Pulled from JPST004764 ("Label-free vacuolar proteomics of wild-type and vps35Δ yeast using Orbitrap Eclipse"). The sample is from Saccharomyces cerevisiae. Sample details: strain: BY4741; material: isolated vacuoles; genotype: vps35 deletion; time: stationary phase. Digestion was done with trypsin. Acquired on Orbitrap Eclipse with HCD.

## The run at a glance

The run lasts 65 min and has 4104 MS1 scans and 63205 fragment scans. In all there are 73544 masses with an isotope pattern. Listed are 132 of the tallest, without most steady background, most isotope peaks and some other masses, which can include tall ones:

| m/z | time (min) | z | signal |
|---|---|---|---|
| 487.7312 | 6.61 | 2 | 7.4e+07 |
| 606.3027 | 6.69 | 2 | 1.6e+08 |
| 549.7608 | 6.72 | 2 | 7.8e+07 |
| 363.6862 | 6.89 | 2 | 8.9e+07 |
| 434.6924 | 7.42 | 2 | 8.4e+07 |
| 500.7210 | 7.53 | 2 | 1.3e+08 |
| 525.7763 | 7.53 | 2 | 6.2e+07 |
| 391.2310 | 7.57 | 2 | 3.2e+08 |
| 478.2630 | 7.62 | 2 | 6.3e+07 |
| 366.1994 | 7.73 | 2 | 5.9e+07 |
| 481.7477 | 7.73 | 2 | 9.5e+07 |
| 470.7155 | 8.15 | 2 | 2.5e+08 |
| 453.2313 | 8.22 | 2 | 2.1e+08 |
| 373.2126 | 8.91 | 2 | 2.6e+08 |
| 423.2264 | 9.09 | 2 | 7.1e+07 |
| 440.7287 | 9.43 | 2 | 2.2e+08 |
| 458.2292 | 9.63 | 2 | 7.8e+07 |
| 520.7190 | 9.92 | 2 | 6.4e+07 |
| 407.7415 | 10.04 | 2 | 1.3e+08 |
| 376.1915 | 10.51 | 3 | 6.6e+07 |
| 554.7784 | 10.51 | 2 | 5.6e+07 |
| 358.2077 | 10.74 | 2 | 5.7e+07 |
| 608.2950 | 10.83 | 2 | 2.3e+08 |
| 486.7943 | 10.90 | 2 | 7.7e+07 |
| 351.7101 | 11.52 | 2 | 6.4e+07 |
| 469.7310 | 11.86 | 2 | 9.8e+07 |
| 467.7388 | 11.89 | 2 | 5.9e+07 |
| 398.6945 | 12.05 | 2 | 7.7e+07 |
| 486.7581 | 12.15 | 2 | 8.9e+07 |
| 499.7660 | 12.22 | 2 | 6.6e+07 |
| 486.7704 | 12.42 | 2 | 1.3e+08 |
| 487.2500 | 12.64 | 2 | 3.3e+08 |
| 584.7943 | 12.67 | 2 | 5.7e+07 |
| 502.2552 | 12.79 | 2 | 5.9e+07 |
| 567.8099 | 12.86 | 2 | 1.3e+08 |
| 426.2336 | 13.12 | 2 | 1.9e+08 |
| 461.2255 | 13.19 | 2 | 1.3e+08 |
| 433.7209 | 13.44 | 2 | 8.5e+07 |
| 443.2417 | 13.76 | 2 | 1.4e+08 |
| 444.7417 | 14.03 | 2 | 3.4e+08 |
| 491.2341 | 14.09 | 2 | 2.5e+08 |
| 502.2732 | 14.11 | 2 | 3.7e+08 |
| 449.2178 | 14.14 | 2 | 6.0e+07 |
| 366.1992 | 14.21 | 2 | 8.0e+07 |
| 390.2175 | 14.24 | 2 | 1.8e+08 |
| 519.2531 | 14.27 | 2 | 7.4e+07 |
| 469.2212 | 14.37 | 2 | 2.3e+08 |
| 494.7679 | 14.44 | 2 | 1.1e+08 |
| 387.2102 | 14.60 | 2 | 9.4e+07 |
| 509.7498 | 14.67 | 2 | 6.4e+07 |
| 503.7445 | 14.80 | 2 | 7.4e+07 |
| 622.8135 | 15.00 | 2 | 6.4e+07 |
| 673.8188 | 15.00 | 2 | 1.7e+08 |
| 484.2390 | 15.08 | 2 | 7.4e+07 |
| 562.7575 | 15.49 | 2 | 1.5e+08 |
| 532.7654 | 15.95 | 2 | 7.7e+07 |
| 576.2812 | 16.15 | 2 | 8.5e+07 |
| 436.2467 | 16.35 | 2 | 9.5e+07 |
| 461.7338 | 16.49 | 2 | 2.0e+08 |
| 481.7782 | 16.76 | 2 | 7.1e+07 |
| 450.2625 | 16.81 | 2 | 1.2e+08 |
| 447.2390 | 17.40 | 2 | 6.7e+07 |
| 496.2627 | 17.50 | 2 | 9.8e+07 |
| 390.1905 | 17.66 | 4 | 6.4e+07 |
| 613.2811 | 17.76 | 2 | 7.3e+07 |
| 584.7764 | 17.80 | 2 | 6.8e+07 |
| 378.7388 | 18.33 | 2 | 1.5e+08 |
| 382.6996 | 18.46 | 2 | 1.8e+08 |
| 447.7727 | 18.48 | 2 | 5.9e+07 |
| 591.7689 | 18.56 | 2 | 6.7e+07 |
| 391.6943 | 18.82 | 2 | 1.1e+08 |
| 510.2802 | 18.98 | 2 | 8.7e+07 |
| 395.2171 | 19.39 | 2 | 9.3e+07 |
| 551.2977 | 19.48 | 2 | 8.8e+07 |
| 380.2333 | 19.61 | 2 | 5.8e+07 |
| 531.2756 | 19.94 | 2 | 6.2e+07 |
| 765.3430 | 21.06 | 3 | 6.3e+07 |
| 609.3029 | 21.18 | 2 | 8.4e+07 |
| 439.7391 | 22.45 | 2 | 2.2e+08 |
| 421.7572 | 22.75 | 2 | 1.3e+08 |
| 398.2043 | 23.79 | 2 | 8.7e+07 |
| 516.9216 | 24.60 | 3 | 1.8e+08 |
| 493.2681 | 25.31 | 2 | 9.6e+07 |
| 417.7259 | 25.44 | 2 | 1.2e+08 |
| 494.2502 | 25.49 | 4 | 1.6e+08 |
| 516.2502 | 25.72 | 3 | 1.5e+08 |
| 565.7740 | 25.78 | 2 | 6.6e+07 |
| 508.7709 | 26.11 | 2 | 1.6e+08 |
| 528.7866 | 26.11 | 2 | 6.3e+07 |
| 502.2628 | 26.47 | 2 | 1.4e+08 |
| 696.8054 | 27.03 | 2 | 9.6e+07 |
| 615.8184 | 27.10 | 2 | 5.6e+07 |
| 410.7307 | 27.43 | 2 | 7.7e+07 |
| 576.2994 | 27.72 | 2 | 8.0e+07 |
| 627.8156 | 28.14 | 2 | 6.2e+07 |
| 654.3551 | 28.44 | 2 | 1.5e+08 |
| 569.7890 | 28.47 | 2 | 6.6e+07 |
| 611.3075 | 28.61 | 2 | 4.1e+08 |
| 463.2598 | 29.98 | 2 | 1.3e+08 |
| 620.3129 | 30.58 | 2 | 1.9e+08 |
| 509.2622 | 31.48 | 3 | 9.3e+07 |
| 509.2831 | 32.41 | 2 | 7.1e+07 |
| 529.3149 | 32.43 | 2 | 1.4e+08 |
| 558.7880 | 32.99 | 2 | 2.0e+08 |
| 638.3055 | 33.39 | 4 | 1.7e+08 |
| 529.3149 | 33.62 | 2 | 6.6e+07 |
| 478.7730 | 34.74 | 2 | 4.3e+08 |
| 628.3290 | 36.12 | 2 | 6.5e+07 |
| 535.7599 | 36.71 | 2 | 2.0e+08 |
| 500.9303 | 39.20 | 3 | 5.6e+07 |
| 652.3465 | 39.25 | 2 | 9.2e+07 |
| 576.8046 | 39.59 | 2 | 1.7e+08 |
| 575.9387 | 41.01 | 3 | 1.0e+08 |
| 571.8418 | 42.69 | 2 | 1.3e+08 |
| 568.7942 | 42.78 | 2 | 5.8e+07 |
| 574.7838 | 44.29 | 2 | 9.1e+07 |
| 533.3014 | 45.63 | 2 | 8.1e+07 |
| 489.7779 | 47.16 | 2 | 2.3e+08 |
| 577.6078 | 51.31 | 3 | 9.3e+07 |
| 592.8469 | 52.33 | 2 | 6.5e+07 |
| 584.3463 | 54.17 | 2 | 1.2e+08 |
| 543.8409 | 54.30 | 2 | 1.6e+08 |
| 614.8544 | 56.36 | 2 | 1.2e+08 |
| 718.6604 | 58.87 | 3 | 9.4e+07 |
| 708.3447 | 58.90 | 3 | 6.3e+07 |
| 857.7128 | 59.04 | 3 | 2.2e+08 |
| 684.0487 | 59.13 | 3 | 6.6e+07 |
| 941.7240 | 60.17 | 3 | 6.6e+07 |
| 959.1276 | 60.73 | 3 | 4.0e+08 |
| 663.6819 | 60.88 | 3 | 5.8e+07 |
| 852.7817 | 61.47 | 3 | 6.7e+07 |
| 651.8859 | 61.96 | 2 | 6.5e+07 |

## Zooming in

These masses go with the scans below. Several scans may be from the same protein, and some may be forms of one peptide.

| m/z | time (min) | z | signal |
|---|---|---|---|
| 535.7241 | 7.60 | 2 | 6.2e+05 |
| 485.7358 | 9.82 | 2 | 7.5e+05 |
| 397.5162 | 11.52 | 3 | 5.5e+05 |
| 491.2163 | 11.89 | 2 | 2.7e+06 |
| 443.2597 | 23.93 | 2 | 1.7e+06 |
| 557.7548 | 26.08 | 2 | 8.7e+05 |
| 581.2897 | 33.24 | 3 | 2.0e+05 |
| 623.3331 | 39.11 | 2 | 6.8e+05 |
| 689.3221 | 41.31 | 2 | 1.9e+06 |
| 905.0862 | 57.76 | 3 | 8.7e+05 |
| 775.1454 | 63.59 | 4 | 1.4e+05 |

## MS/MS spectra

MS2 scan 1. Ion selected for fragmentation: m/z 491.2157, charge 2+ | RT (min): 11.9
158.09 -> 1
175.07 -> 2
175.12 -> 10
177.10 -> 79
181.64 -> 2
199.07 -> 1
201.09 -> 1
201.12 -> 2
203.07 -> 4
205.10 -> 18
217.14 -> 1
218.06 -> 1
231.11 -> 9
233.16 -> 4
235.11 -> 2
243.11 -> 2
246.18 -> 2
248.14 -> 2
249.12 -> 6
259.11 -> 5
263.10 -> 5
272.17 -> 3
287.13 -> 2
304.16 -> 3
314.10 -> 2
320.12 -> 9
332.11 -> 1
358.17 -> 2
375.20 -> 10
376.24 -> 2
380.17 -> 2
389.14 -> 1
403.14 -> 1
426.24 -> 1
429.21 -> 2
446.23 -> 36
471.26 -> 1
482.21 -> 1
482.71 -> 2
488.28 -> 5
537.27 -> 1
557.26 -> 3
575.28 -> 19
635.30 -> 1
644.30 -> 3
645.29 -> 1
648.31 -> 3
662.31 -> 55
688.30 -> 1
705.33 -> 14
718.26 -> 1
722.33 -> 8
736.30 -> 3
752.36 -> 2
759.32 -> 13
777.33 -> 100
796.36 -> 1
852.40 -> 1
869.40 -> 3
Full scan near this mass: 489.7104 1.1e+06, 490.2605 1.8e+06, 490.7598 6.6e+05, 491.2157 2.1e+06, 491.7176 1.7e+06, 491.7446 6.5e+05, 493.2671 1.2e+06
Ranking: {"GFDSEAAER": "99%"}
Protein: ATP-dependent permease PDR15 (PDR15, Q04182)
Fragment matches:
ion	m/z
y1-NH3	158.09
int. DS-CO	175.07
y1	175.12
a2	177.10
int. EA	201.09
int. DS	203.07
b2	205.10
int. FD-CO	235.11
int. FD	263.10
y2-NH3	287.13
y2	304.16
int. DSE-H2O	314.10
b3	320.12
int. DSE	332.11
y3-NH3	358.17
y3	375.20
y7-H2O++	380.17
b4-H2O	389.14
int. DSEA	403.14
y4-NH3	429.21
y4	446.23
parent-H2O++	482.21
y5-H2O	557.26
y5	575.28
y6-H2O	644.30
y6-NH3	645.29
y6	662.31
y7-H2O	759.32
y7	777.33

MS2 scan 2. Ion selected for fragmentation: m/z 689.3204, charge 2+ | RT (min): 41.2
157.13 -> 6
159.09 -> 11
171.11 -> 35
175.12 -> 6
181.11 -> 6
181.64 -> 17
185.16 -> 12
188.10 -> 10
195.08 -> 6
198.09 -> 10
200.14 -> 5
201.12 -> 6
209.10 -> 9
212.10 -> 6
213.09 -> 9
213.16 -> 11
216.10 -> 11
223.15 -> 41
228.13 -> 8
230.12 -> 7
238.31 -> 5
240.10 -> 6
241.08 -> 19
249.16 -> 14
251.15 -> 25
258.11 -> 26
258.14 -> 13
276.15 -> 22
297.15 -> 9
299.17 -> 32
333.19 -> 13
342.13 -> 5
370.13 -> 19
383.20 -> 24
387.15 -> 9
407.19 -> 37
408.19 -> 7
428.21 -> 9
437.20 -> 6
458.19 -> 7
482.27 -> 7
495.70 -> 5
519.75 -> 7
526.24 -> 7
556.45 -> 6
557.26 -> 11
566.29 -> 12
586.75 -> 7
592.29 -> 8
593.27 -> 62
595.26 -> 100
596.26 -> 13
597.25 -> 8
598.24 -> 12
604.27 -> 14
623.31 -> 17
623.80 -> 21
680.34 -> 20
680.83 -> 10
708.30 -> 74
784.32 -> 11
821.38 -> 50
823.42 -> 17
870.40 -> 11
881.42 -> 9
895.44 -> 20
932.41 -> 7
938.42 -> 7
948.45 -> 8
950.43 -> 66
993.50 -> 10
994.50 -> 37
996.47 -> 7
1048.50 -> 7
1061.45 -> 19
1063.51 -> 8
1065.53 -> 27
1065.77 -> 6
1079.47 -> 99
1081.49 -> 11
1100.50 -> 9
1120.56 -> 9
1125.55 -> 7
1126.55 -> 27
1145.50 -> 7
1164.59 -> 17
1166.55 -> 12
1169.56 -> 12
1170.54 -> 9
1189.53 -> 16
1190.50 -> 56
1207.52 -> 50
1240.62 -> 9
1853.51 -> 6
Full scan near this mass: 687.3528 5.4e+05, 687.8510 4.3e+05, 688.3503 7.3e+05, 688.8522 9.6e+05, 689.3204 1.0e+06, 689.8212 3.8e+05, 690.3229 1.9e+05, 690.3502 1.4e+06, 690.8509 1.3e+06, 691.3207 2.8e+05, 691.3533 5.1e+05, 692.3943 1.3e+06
Ranking: {"AVQEELDWMEK": "99%"}
Protein: ATP-dependent permease PDR15 (PDR15, Q04182)
Fragment matches:
ion	m/z
immonium W	159.09
b2	171.11
int. VQ-CO	200.14
int. VQ	228.13
int. QE-CO	230.12
int. QE-H2O	240.10
int. QE	258.11
y2-H2O	258.14
y2	276.15
b3	299.17
int. QEE	387.15
y3	407.19
b4	428.21
b5	557.26
y4	593.27
y9-H2O++	595.26
y9++	604.27
y5	708.30
y6	821.38
y7	950.43
y8-H2O	1061.45
y8	1079.47
y9-H2O	1189.53
y9-NH3	1190.50
y9	1207.52

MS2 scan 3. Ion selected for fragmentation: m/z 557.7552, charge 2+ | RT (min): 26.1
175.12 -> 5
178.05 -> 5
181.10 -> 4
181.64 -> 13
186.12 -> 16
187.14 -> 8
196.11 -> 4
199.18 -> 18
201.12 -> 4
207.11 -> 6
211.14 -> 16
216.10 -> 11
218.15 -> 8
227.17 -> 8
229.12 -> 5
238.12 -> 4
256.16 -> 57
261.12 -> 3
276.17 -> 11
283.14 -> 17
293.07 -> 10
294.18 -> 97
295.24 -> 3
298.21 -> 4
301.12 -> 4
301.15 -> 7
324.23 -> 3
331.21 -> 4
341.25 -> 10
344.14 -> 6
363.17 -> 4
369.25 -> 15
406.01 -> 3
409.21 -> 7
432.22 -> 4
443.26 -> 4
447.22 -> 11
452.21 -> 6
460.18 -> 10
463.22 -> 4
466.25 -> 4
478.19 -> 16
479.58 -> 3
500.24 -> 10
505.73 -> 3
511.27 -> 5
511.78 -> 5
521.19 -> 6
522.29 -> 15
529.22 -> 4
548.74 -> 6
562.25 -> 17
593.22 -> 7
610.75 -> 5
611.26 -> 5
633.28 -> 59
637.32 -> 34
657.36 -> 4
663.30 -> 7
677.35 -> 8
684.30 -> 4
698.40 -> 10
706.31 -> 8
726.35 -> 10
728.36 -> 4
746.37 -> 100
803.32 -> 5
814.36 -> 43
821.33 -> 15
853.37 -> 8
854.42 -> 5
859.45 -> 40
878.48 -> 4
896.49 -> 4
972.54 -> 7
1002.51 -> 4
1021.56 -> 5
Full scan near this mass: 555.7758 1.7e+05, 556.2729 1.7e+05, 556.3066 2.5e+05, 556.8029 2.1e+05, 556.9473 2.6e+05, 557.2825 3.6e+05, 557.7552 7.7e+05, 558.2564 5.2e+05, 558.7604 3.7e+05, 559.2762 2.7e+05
Ranking: {"QDAYDLFDK": "40%"}
Protein: ATP-dependent permease PDR15 (PDR15, Q04182), if the peptide is right
Fragment matches:
ion	m/z
a2	216.10
y3	409.21
b4-H2O	460.18
b4	478.19
y4	522.29
b5	593.22
y5	637.32
b6	706.31
b7	853.37

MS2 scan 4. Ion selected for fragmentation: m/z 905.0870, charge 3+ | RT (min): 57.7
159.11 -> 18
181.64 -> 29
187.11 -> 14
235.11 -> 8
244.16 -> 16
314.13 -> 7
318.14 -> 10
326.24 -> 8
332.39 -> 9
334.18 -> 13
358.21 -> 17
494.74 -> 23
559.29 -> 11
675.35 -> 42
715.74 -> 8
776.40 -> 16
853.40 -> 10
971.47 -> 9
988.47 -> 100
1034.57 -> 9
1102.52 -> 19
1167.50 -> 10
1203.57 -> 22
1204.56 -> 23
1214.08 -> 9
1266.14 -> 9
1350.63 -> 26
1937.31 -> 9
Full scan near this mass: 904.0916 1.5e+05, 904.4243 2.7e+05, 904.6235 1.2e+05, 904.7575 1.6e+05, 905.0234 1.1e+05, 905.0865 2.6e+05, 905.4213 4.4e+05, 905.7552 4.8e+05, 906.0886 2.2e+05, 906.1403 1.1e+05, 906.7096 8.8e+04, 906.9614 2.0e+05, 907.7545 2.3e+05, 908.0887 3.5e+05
Ranking: {"SVFSTDMEGVNPVFTNPDTPGYNPK": "90%"}
Protein: ATP-dependent permease PDR15 (PDR15, Q04182)
Fragment matches:
ion	m/z
a2	159.11
b2	187.11
y2	244.16
int. PDT	314.13
b3	334.18
y3	358.21
y9++	494.74
int. PVFTN	559.29
y6	675.35
y7	776.40
y9	988.47
y10	1102.52
b11	1167.50
y11	1203.57
y12	1350.63

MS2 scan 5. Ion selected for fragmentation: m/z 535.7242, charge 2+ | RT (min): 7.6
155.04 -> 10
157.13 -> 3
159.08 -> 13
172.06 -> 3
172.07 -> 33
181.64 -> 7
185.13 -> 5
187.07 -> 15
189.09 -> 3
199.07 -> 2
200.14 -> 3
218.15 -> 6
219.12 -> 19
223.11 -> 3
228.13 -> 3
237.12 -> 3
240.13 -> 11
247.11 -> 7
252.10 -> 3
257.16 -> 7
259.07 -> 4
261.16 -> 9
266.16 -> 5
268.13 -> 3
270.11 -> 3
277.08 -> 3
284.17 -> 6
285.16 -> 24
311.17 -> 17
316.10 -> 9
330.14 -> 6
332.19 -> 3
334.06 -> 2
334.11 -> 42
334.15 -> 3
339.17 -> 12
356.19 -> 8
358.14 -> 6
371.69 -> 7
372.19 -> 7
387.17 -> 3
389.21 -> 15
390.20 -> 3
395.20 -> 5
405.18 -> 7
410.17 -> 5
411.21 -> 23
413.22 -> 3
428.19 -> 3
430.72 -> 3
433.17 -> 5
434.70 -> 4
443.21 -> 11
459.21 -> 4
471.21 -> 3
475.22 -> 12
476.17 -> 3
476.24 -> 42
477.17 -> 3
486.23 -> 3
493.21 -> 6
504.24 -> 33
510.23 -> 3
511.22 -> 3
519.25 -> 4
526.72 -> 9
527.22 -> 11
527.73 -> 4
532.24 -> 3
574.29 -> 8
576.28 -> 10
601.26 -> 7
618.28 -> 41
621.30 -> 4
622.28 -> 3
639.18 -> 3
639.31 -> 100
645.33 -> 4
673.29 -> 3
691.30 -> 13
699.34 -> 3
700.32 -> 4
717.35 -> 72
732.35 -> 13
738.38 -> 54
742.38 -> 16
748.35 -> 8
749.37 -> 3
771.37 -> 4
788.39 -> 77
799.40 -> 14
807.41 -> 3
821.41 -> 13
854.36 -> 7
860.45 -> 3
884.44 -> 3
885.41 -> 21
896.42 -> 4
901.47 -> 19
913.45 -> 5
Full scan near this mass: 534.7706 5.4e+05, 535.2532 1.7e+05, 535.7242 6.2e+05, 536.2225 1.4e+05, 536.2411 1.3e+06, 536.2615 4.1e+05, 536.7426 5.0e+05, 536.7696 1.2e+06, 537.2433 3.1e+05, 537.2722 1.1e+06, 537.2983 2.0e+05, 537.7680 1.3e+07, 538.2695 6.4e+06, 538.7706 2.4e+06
Ranking: {"ESYDYEHK": "90%"}
Protein: ATP-dependent permease PDR15 (PDR15, Q04182)
Fragment matches:
ion	m/z
a2	189.09
b2-H2O	199.07
y2	284.17
y3-H2O	395.20
y3	413.22
y7++	471.21
parent-H2O++	526.72
parent-H2O++ isotope	527.22
y4	576.28
y5-H2O	673.29
y5	691.30
y6	854.36
Likely interfering peptide: GEM[Oxidation]VYSGNAK, charge 2, m/z 536.24; its peaks: b2 187.07, y2 218.15, y3 332.19, b3 334.11, y4 389.21, b4 433.17, y5 476.24, y6 639.31, y7 738.38, y8 885.41

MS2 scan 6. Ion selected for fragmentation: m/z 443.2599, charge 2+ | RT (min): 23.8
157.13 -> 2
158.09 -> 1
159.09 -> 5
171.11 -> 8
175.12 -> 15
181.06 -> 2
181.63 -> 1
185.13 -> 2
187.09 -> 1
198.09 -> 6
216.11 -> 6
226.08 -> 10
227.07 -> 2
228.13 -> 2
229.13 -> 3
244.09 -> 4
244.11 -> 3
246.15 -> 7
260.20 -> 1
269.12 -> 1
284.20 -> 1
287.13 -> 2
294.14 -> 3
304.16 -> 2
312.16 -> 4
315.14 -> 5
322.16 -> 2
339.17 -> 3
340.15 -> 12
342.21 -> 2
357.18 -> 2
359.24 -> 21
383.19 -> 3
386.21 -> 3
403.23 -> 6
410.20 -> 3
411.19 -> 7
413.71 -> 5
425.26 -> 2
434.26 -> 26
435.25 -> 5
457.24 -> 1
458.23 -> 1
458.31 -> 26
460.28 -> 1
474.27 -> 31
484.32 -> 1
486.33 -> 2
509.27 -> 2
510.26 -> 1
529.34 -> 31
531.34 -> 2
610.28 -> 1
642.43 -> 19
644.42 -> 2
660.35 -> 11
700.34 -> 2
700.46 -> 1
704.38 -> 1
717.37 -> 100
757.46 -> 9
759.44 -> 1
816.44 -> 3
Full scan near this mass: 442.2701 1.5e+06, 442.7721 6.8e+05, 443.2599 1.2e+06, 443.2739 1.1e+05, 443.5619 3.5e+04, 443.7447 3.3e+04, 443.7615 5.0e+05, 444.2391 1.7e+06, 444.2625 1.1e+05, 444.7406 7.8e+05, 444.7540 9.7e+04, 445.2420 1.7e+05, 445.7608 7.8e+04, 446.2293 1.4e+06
Ranking: {"QDLAVIAR": "99%"}
Protein: Inositol phosphosphingolipids phospholipase C (ISC1, P40015)
Fragment matches:
ion	m/z
int. LA-CO	157.13
y1-NH3	158.09
y1	175.12
int. LA	185.13
b2-H2O	226.08
b2-NH3	227.07
y2-NH3	229.13
b2	244.09
y2	246.15
int. LAV	284.20
b3-H2O	339.17
b3-NH3	340.15
y3-NH3	342.21
b3	357.18
y3	359.24
b4-H2O	410.20
b4-NH3	411.19
parent-H2O++	434.26
y4	458.31
b5-H2O	509.27
y5	529.34
y6	642.43
y7	757.46
Likely interfering peptide: AVGWAVER, charge 2, m/z 444.24; its peaks: b2 171.11, b3 228.13, y2 304.16, y3 403.23, y4 474.27, y5 660.35, y6 717.37, y7 816.44

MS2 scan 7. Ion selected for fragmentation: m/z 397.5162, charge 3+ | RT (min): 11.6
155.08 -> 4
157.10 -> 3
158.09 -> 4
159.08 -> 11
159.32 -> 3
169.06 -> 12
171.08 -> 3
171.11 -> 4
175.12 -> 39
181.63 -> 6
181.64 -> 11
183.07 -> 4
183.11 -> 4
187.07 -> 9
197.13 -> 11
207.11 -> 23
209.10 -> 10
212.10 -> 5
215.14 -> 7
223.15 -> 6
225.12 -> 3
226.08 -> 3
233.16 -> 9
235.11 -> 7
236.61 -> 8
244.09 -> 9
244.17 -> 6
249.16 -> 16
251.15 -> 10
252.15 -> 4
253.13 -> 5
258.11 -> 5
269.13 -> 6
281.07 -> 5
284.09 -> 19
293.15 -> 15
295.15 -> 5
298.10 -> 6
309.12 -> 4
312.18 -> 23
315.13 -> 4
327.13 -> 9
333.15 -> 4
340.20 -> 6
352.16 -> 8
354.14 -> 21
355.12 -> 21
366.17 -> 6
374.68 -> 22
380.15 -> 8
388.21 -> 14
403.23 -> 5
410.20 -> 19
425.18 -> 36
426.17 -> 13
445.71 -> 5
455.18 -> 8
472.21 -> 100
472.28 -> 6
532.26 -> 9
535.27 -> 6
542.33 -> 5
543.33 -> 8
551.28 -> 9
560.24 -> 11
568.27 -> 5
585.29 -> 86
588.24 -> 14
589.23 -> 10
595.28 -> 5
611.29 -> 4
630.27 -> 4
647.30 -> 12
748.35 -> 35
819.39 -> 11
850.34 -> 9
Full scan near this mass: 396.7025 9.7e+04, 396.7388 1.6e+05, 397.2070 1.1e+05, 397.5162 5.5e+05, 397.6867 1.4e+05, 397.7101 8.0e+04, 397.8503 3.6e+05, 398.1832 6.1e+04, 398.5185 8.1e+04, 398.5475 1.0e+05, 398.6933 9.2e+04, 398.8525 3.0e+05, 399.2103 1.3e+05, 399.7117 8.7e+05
Ranking: {"QGDAAYLC[Carbamidomethyl]HR": "99%"}
Protein: Inositol phosphosphingolipids phospholipase C (ISC1, P40015)
Fragment matches:
ion	m/z
a2	158.09
int. DA-CO	159.08
b2-NH3	169.06
y1	175.12
int. DA	187.07
int. AY-CO	207.11
int. AY	235.11
y3++	236.61
int. GDA	244.09
int. DAA	258.11
b3-NH3	284.09
y4++	293.15
y2-NH3	295.15
int. C[Carbamidomethyl]H	298.10
y2	312.18
int. GDAA	315.13
b4-H2O	354.14
b4-NH3	355.12
y5-NH3++	366.17
y5++	374.68
y6++	410.20
b5-H2O	425.18
y7++	445.71
y3-NH3	455.18
y3	472.21
y4-NH3	568.27
y4	585.29
b6-H2O	588.24
y5	748.35
y6	819.39

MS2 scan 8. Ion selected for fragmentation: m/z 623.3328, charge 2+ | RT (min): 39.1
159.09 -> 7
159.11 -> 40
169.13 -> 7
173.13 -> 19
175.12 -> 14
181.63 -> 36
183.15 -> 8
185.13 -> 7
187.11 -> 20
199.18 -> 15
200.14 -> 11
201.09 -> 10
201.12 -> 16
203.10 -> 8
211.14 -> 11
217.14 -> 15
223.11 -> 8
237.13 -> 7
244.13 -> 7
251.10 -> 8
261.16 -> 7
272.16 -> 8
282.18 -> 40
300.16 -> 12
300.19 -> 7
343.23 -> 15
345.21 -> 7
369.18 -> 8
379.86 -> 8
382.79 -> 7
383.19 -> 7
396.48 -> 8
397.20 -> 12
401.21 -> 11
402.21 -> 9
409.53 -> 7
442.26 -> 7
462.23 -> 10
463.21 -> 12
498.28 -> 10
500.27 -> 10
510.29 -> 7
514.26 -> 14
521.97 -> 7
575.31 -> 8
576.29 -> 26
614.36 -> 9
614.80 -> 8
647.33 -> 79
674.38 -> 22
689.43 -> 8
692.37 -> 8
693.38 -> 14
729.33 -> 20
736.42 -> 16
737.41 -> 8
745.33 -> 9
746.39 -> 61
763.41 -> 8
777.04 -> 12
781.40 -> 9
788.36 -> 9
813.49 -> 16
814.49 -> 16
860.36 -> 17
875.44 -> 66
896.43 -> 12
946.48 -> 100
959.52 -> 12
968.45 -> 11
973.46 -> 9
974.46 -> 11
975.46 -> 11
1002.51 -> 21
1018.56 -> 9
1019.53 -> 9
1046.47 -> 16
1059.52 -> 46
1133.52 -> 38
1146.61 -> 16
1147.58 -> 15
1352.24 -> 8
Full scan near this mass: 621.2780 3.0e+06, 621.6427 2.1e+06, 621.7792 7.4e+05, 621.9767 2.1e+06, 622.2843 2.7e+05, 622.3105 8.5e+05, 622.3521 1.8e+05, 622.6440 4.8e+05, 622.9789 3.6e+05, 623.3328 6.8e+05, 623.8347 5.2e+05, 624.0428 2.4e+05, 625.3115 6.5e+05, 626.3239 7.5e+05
Ranking: {"VSIAEVAIC[Carbamidomethyl]GAR": "99%"}
Protein: ATP-dependent permease PDR15 (PDR15, Q04182)
Fragment matches:
ion	m/z
a2	159.11
y1	175.12
b2	187.11
b3-H2O	282.18
int. AEV	300.16
b3	300.19
y4	463.21
b5	500.27
y5	576.29
y6	647.33
y7	746.39
y8	875.44
y9	946.48

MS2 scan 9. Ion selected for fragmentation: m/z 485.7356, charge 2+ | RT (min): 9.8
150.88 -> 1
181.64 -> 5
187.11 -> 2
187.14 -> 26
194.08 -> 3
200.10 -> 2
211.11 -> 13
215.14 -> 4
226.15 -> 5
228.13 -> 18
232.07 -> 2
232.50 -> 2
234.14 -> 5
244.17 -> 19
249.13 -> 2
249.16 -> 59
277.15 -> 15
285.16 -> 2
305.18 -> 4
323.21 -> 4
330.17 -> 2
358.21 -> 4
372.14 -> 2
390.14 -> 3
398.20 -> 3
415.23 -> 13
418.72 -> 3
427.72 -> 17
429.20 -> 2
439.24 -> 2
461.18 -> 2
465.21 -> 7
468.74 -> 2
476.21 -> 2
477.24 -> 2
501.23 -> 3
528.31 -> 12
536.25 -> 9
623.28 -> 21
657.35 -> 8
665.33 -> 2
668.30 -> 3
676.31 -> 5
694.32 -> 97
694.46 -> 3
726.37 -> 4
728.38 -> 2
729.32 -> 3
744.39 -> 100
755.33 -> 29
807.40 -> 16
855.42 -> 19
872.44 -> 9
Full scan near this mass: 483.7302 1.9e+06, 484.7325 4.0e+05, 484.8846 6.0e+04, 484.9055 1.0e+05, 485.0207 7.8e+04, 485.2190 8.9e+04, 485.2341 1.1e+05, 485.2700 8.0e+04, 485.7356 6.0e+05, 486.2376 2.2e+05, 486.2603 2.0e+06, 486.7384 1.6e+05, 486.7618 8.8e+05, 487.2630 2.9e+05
Ranking: {"YLASAC[Carbamidomethyl]ASK": "99%"}
Protein: Inositol phosphosphingolipids phospholipase C (ISC1, P40015)
Fragment matches:
ion	m/z
y2	234.14
a2	249.16
b2	277.15
y3	305.18
int. ASAC[Carbamidomethyl]	390.14
y4	465.21
y5	536.25
y6	623.28
y7-H2O	676.31
y7	694.32
y8	807.40
Likely interfering peptide: VQSELGNPK, charge 2, m/z 486.26; its peaks: b2 228.13, y2 244.17, y3 358.21, y4 415.23, y5 528.31, y6 657.35, y7 744.39, y8 872.44

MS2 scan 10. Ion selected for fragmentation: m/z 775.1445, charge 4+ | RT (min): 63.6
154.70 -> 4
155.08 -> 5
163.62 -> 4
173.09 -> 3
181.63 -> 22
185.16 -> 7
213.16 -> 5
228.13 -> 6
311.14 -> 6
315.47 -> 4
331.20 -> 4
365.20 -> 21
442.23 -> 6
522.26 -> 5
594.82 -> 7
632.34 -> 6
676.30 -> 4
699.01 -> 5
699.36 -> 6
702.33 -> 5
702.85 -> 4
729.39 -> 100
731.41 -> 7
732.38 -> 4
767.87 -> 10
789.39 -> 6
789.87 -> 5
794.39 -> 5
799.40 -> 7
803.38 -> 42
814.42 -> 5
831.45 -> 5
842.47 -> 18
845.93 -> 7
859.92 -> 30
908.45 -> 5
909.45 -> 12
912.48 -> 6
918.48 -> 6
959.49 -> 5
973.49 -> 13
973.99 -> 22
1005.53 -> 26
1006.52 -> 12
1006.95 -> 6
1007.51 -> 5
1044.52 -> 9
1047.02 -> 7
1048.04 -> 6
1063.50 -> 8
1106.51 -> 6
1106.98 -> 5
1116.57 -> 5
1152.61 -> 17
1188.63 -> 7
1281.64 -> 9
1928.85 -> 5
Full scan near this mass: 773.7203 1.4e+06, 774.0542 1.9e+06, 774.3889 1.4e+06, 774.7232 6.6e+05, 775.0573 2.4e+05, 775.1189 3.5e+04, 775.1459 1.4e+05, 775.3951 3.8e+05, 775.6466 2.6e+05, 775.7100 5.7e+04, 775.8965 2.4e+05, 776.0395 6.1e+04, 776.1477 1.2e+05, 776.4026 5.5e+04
Ranking: {"[Acetyl]-AEKEEAIFRSAEMALVQFYIPQEISR": "99%"}
Protein: V-type proton ATPase subunit a, vacuolar isoform (VPH1, P32563)
Fragment matches:
ion	m/z
int. LV-CO	185.16
int. LV	213.16
int. VQ	228.13
int. FY	311.14
y6++	365.20
y5	632.34
b12++	702.33
y6	729.39
b13++	767.87
b14++	803.38
y7	842.47
b15++	859.92
b23+++	908.45
b16++	909.45
y15++	912.48
b17++	973.49
b17++ isotope	973.99
y8	1005.53
b18++	1047.02
b9	1116.57
y9	1152.61

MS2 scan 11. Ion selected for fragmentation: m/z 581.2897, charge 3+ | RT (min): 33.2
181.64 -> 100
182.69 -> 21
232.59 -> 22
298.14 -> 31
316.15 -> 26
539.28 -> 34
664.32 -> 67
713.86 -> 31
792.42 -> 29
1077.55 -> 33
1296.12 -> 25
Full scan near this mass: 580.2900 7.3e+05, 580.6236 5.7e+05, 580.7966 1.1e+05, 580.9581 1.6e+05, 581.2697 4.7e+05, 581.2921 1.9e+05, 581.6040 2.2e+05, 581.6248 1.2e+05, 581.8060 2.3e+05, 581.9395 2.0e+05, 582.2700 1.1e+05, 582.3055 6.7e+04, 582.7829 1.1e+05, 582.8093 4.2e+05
Ranking: {"DSIVSYN[Deamidated]GLSSSDIRK": "85%"}
Protein: ATP-dependent permease PDR15 (PDR15, Q04182)
Fragment matches:
ion	m/z
b3-H2O	298.14
b3	316.15
y10++	539.28
y12++	664.32
y13++	713.86
y7	792.42
y10	1077.55

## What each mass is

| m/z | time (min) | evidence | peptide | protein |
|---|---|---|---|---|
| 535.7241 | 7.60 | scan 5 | ESYDYEHK | PDR15 |
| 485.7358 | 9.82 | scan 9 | YLASAC[Carbamidomethyl]ASK | ISC1 |
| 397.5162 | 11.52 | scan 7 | QGDAAYLC[Carbamidomethyl]HR | ISC1 |
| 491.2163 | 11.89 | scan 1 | GFDSEAAER | PDR15 |
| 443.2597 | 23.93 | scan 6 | QDLAVIAR | ISC1 |
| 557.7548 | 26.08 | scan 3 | QDAYDLFDK (only a guess) | PDR15, if the peptide is right |
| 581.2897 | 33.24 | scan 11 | DSIVSYN[Deamidated]GLSSSDIRK | PDR15 |
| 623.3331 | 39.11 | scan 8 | VSIAEVAIC[Carbamidomethyl]GAR | PDR15 |
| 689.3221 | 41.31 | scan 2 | AVQEELDWMEK | PDR15 |
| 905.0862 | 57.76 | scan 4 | SVFSTDMEGVNPVFTNPDTPGYNPK | PDR15 |
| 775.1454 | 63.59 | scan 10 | [Acetyl]-AEKEEAIFRSAEMALVQFYIPQEISR | VPH1 |

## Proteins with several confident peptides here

- Scans 1, 2, 4, 5, 8 and 11: 6 peptides of ATP-dependent permease PDR15 (PDR15, Q04182). These scans cover residues 36-44, 80-104, 228-243, 327-338, 772-779 and 1168-1178 of its 1529 residues. Scan 3 may belong here too.
- Scans 6, 7 and 9: 3 peptides of Inositol phosphosphingolipids phospholipase C (ISC1, P40015). These scans cover residues 109-117, 196-205 and 261-268 of its 477 residues.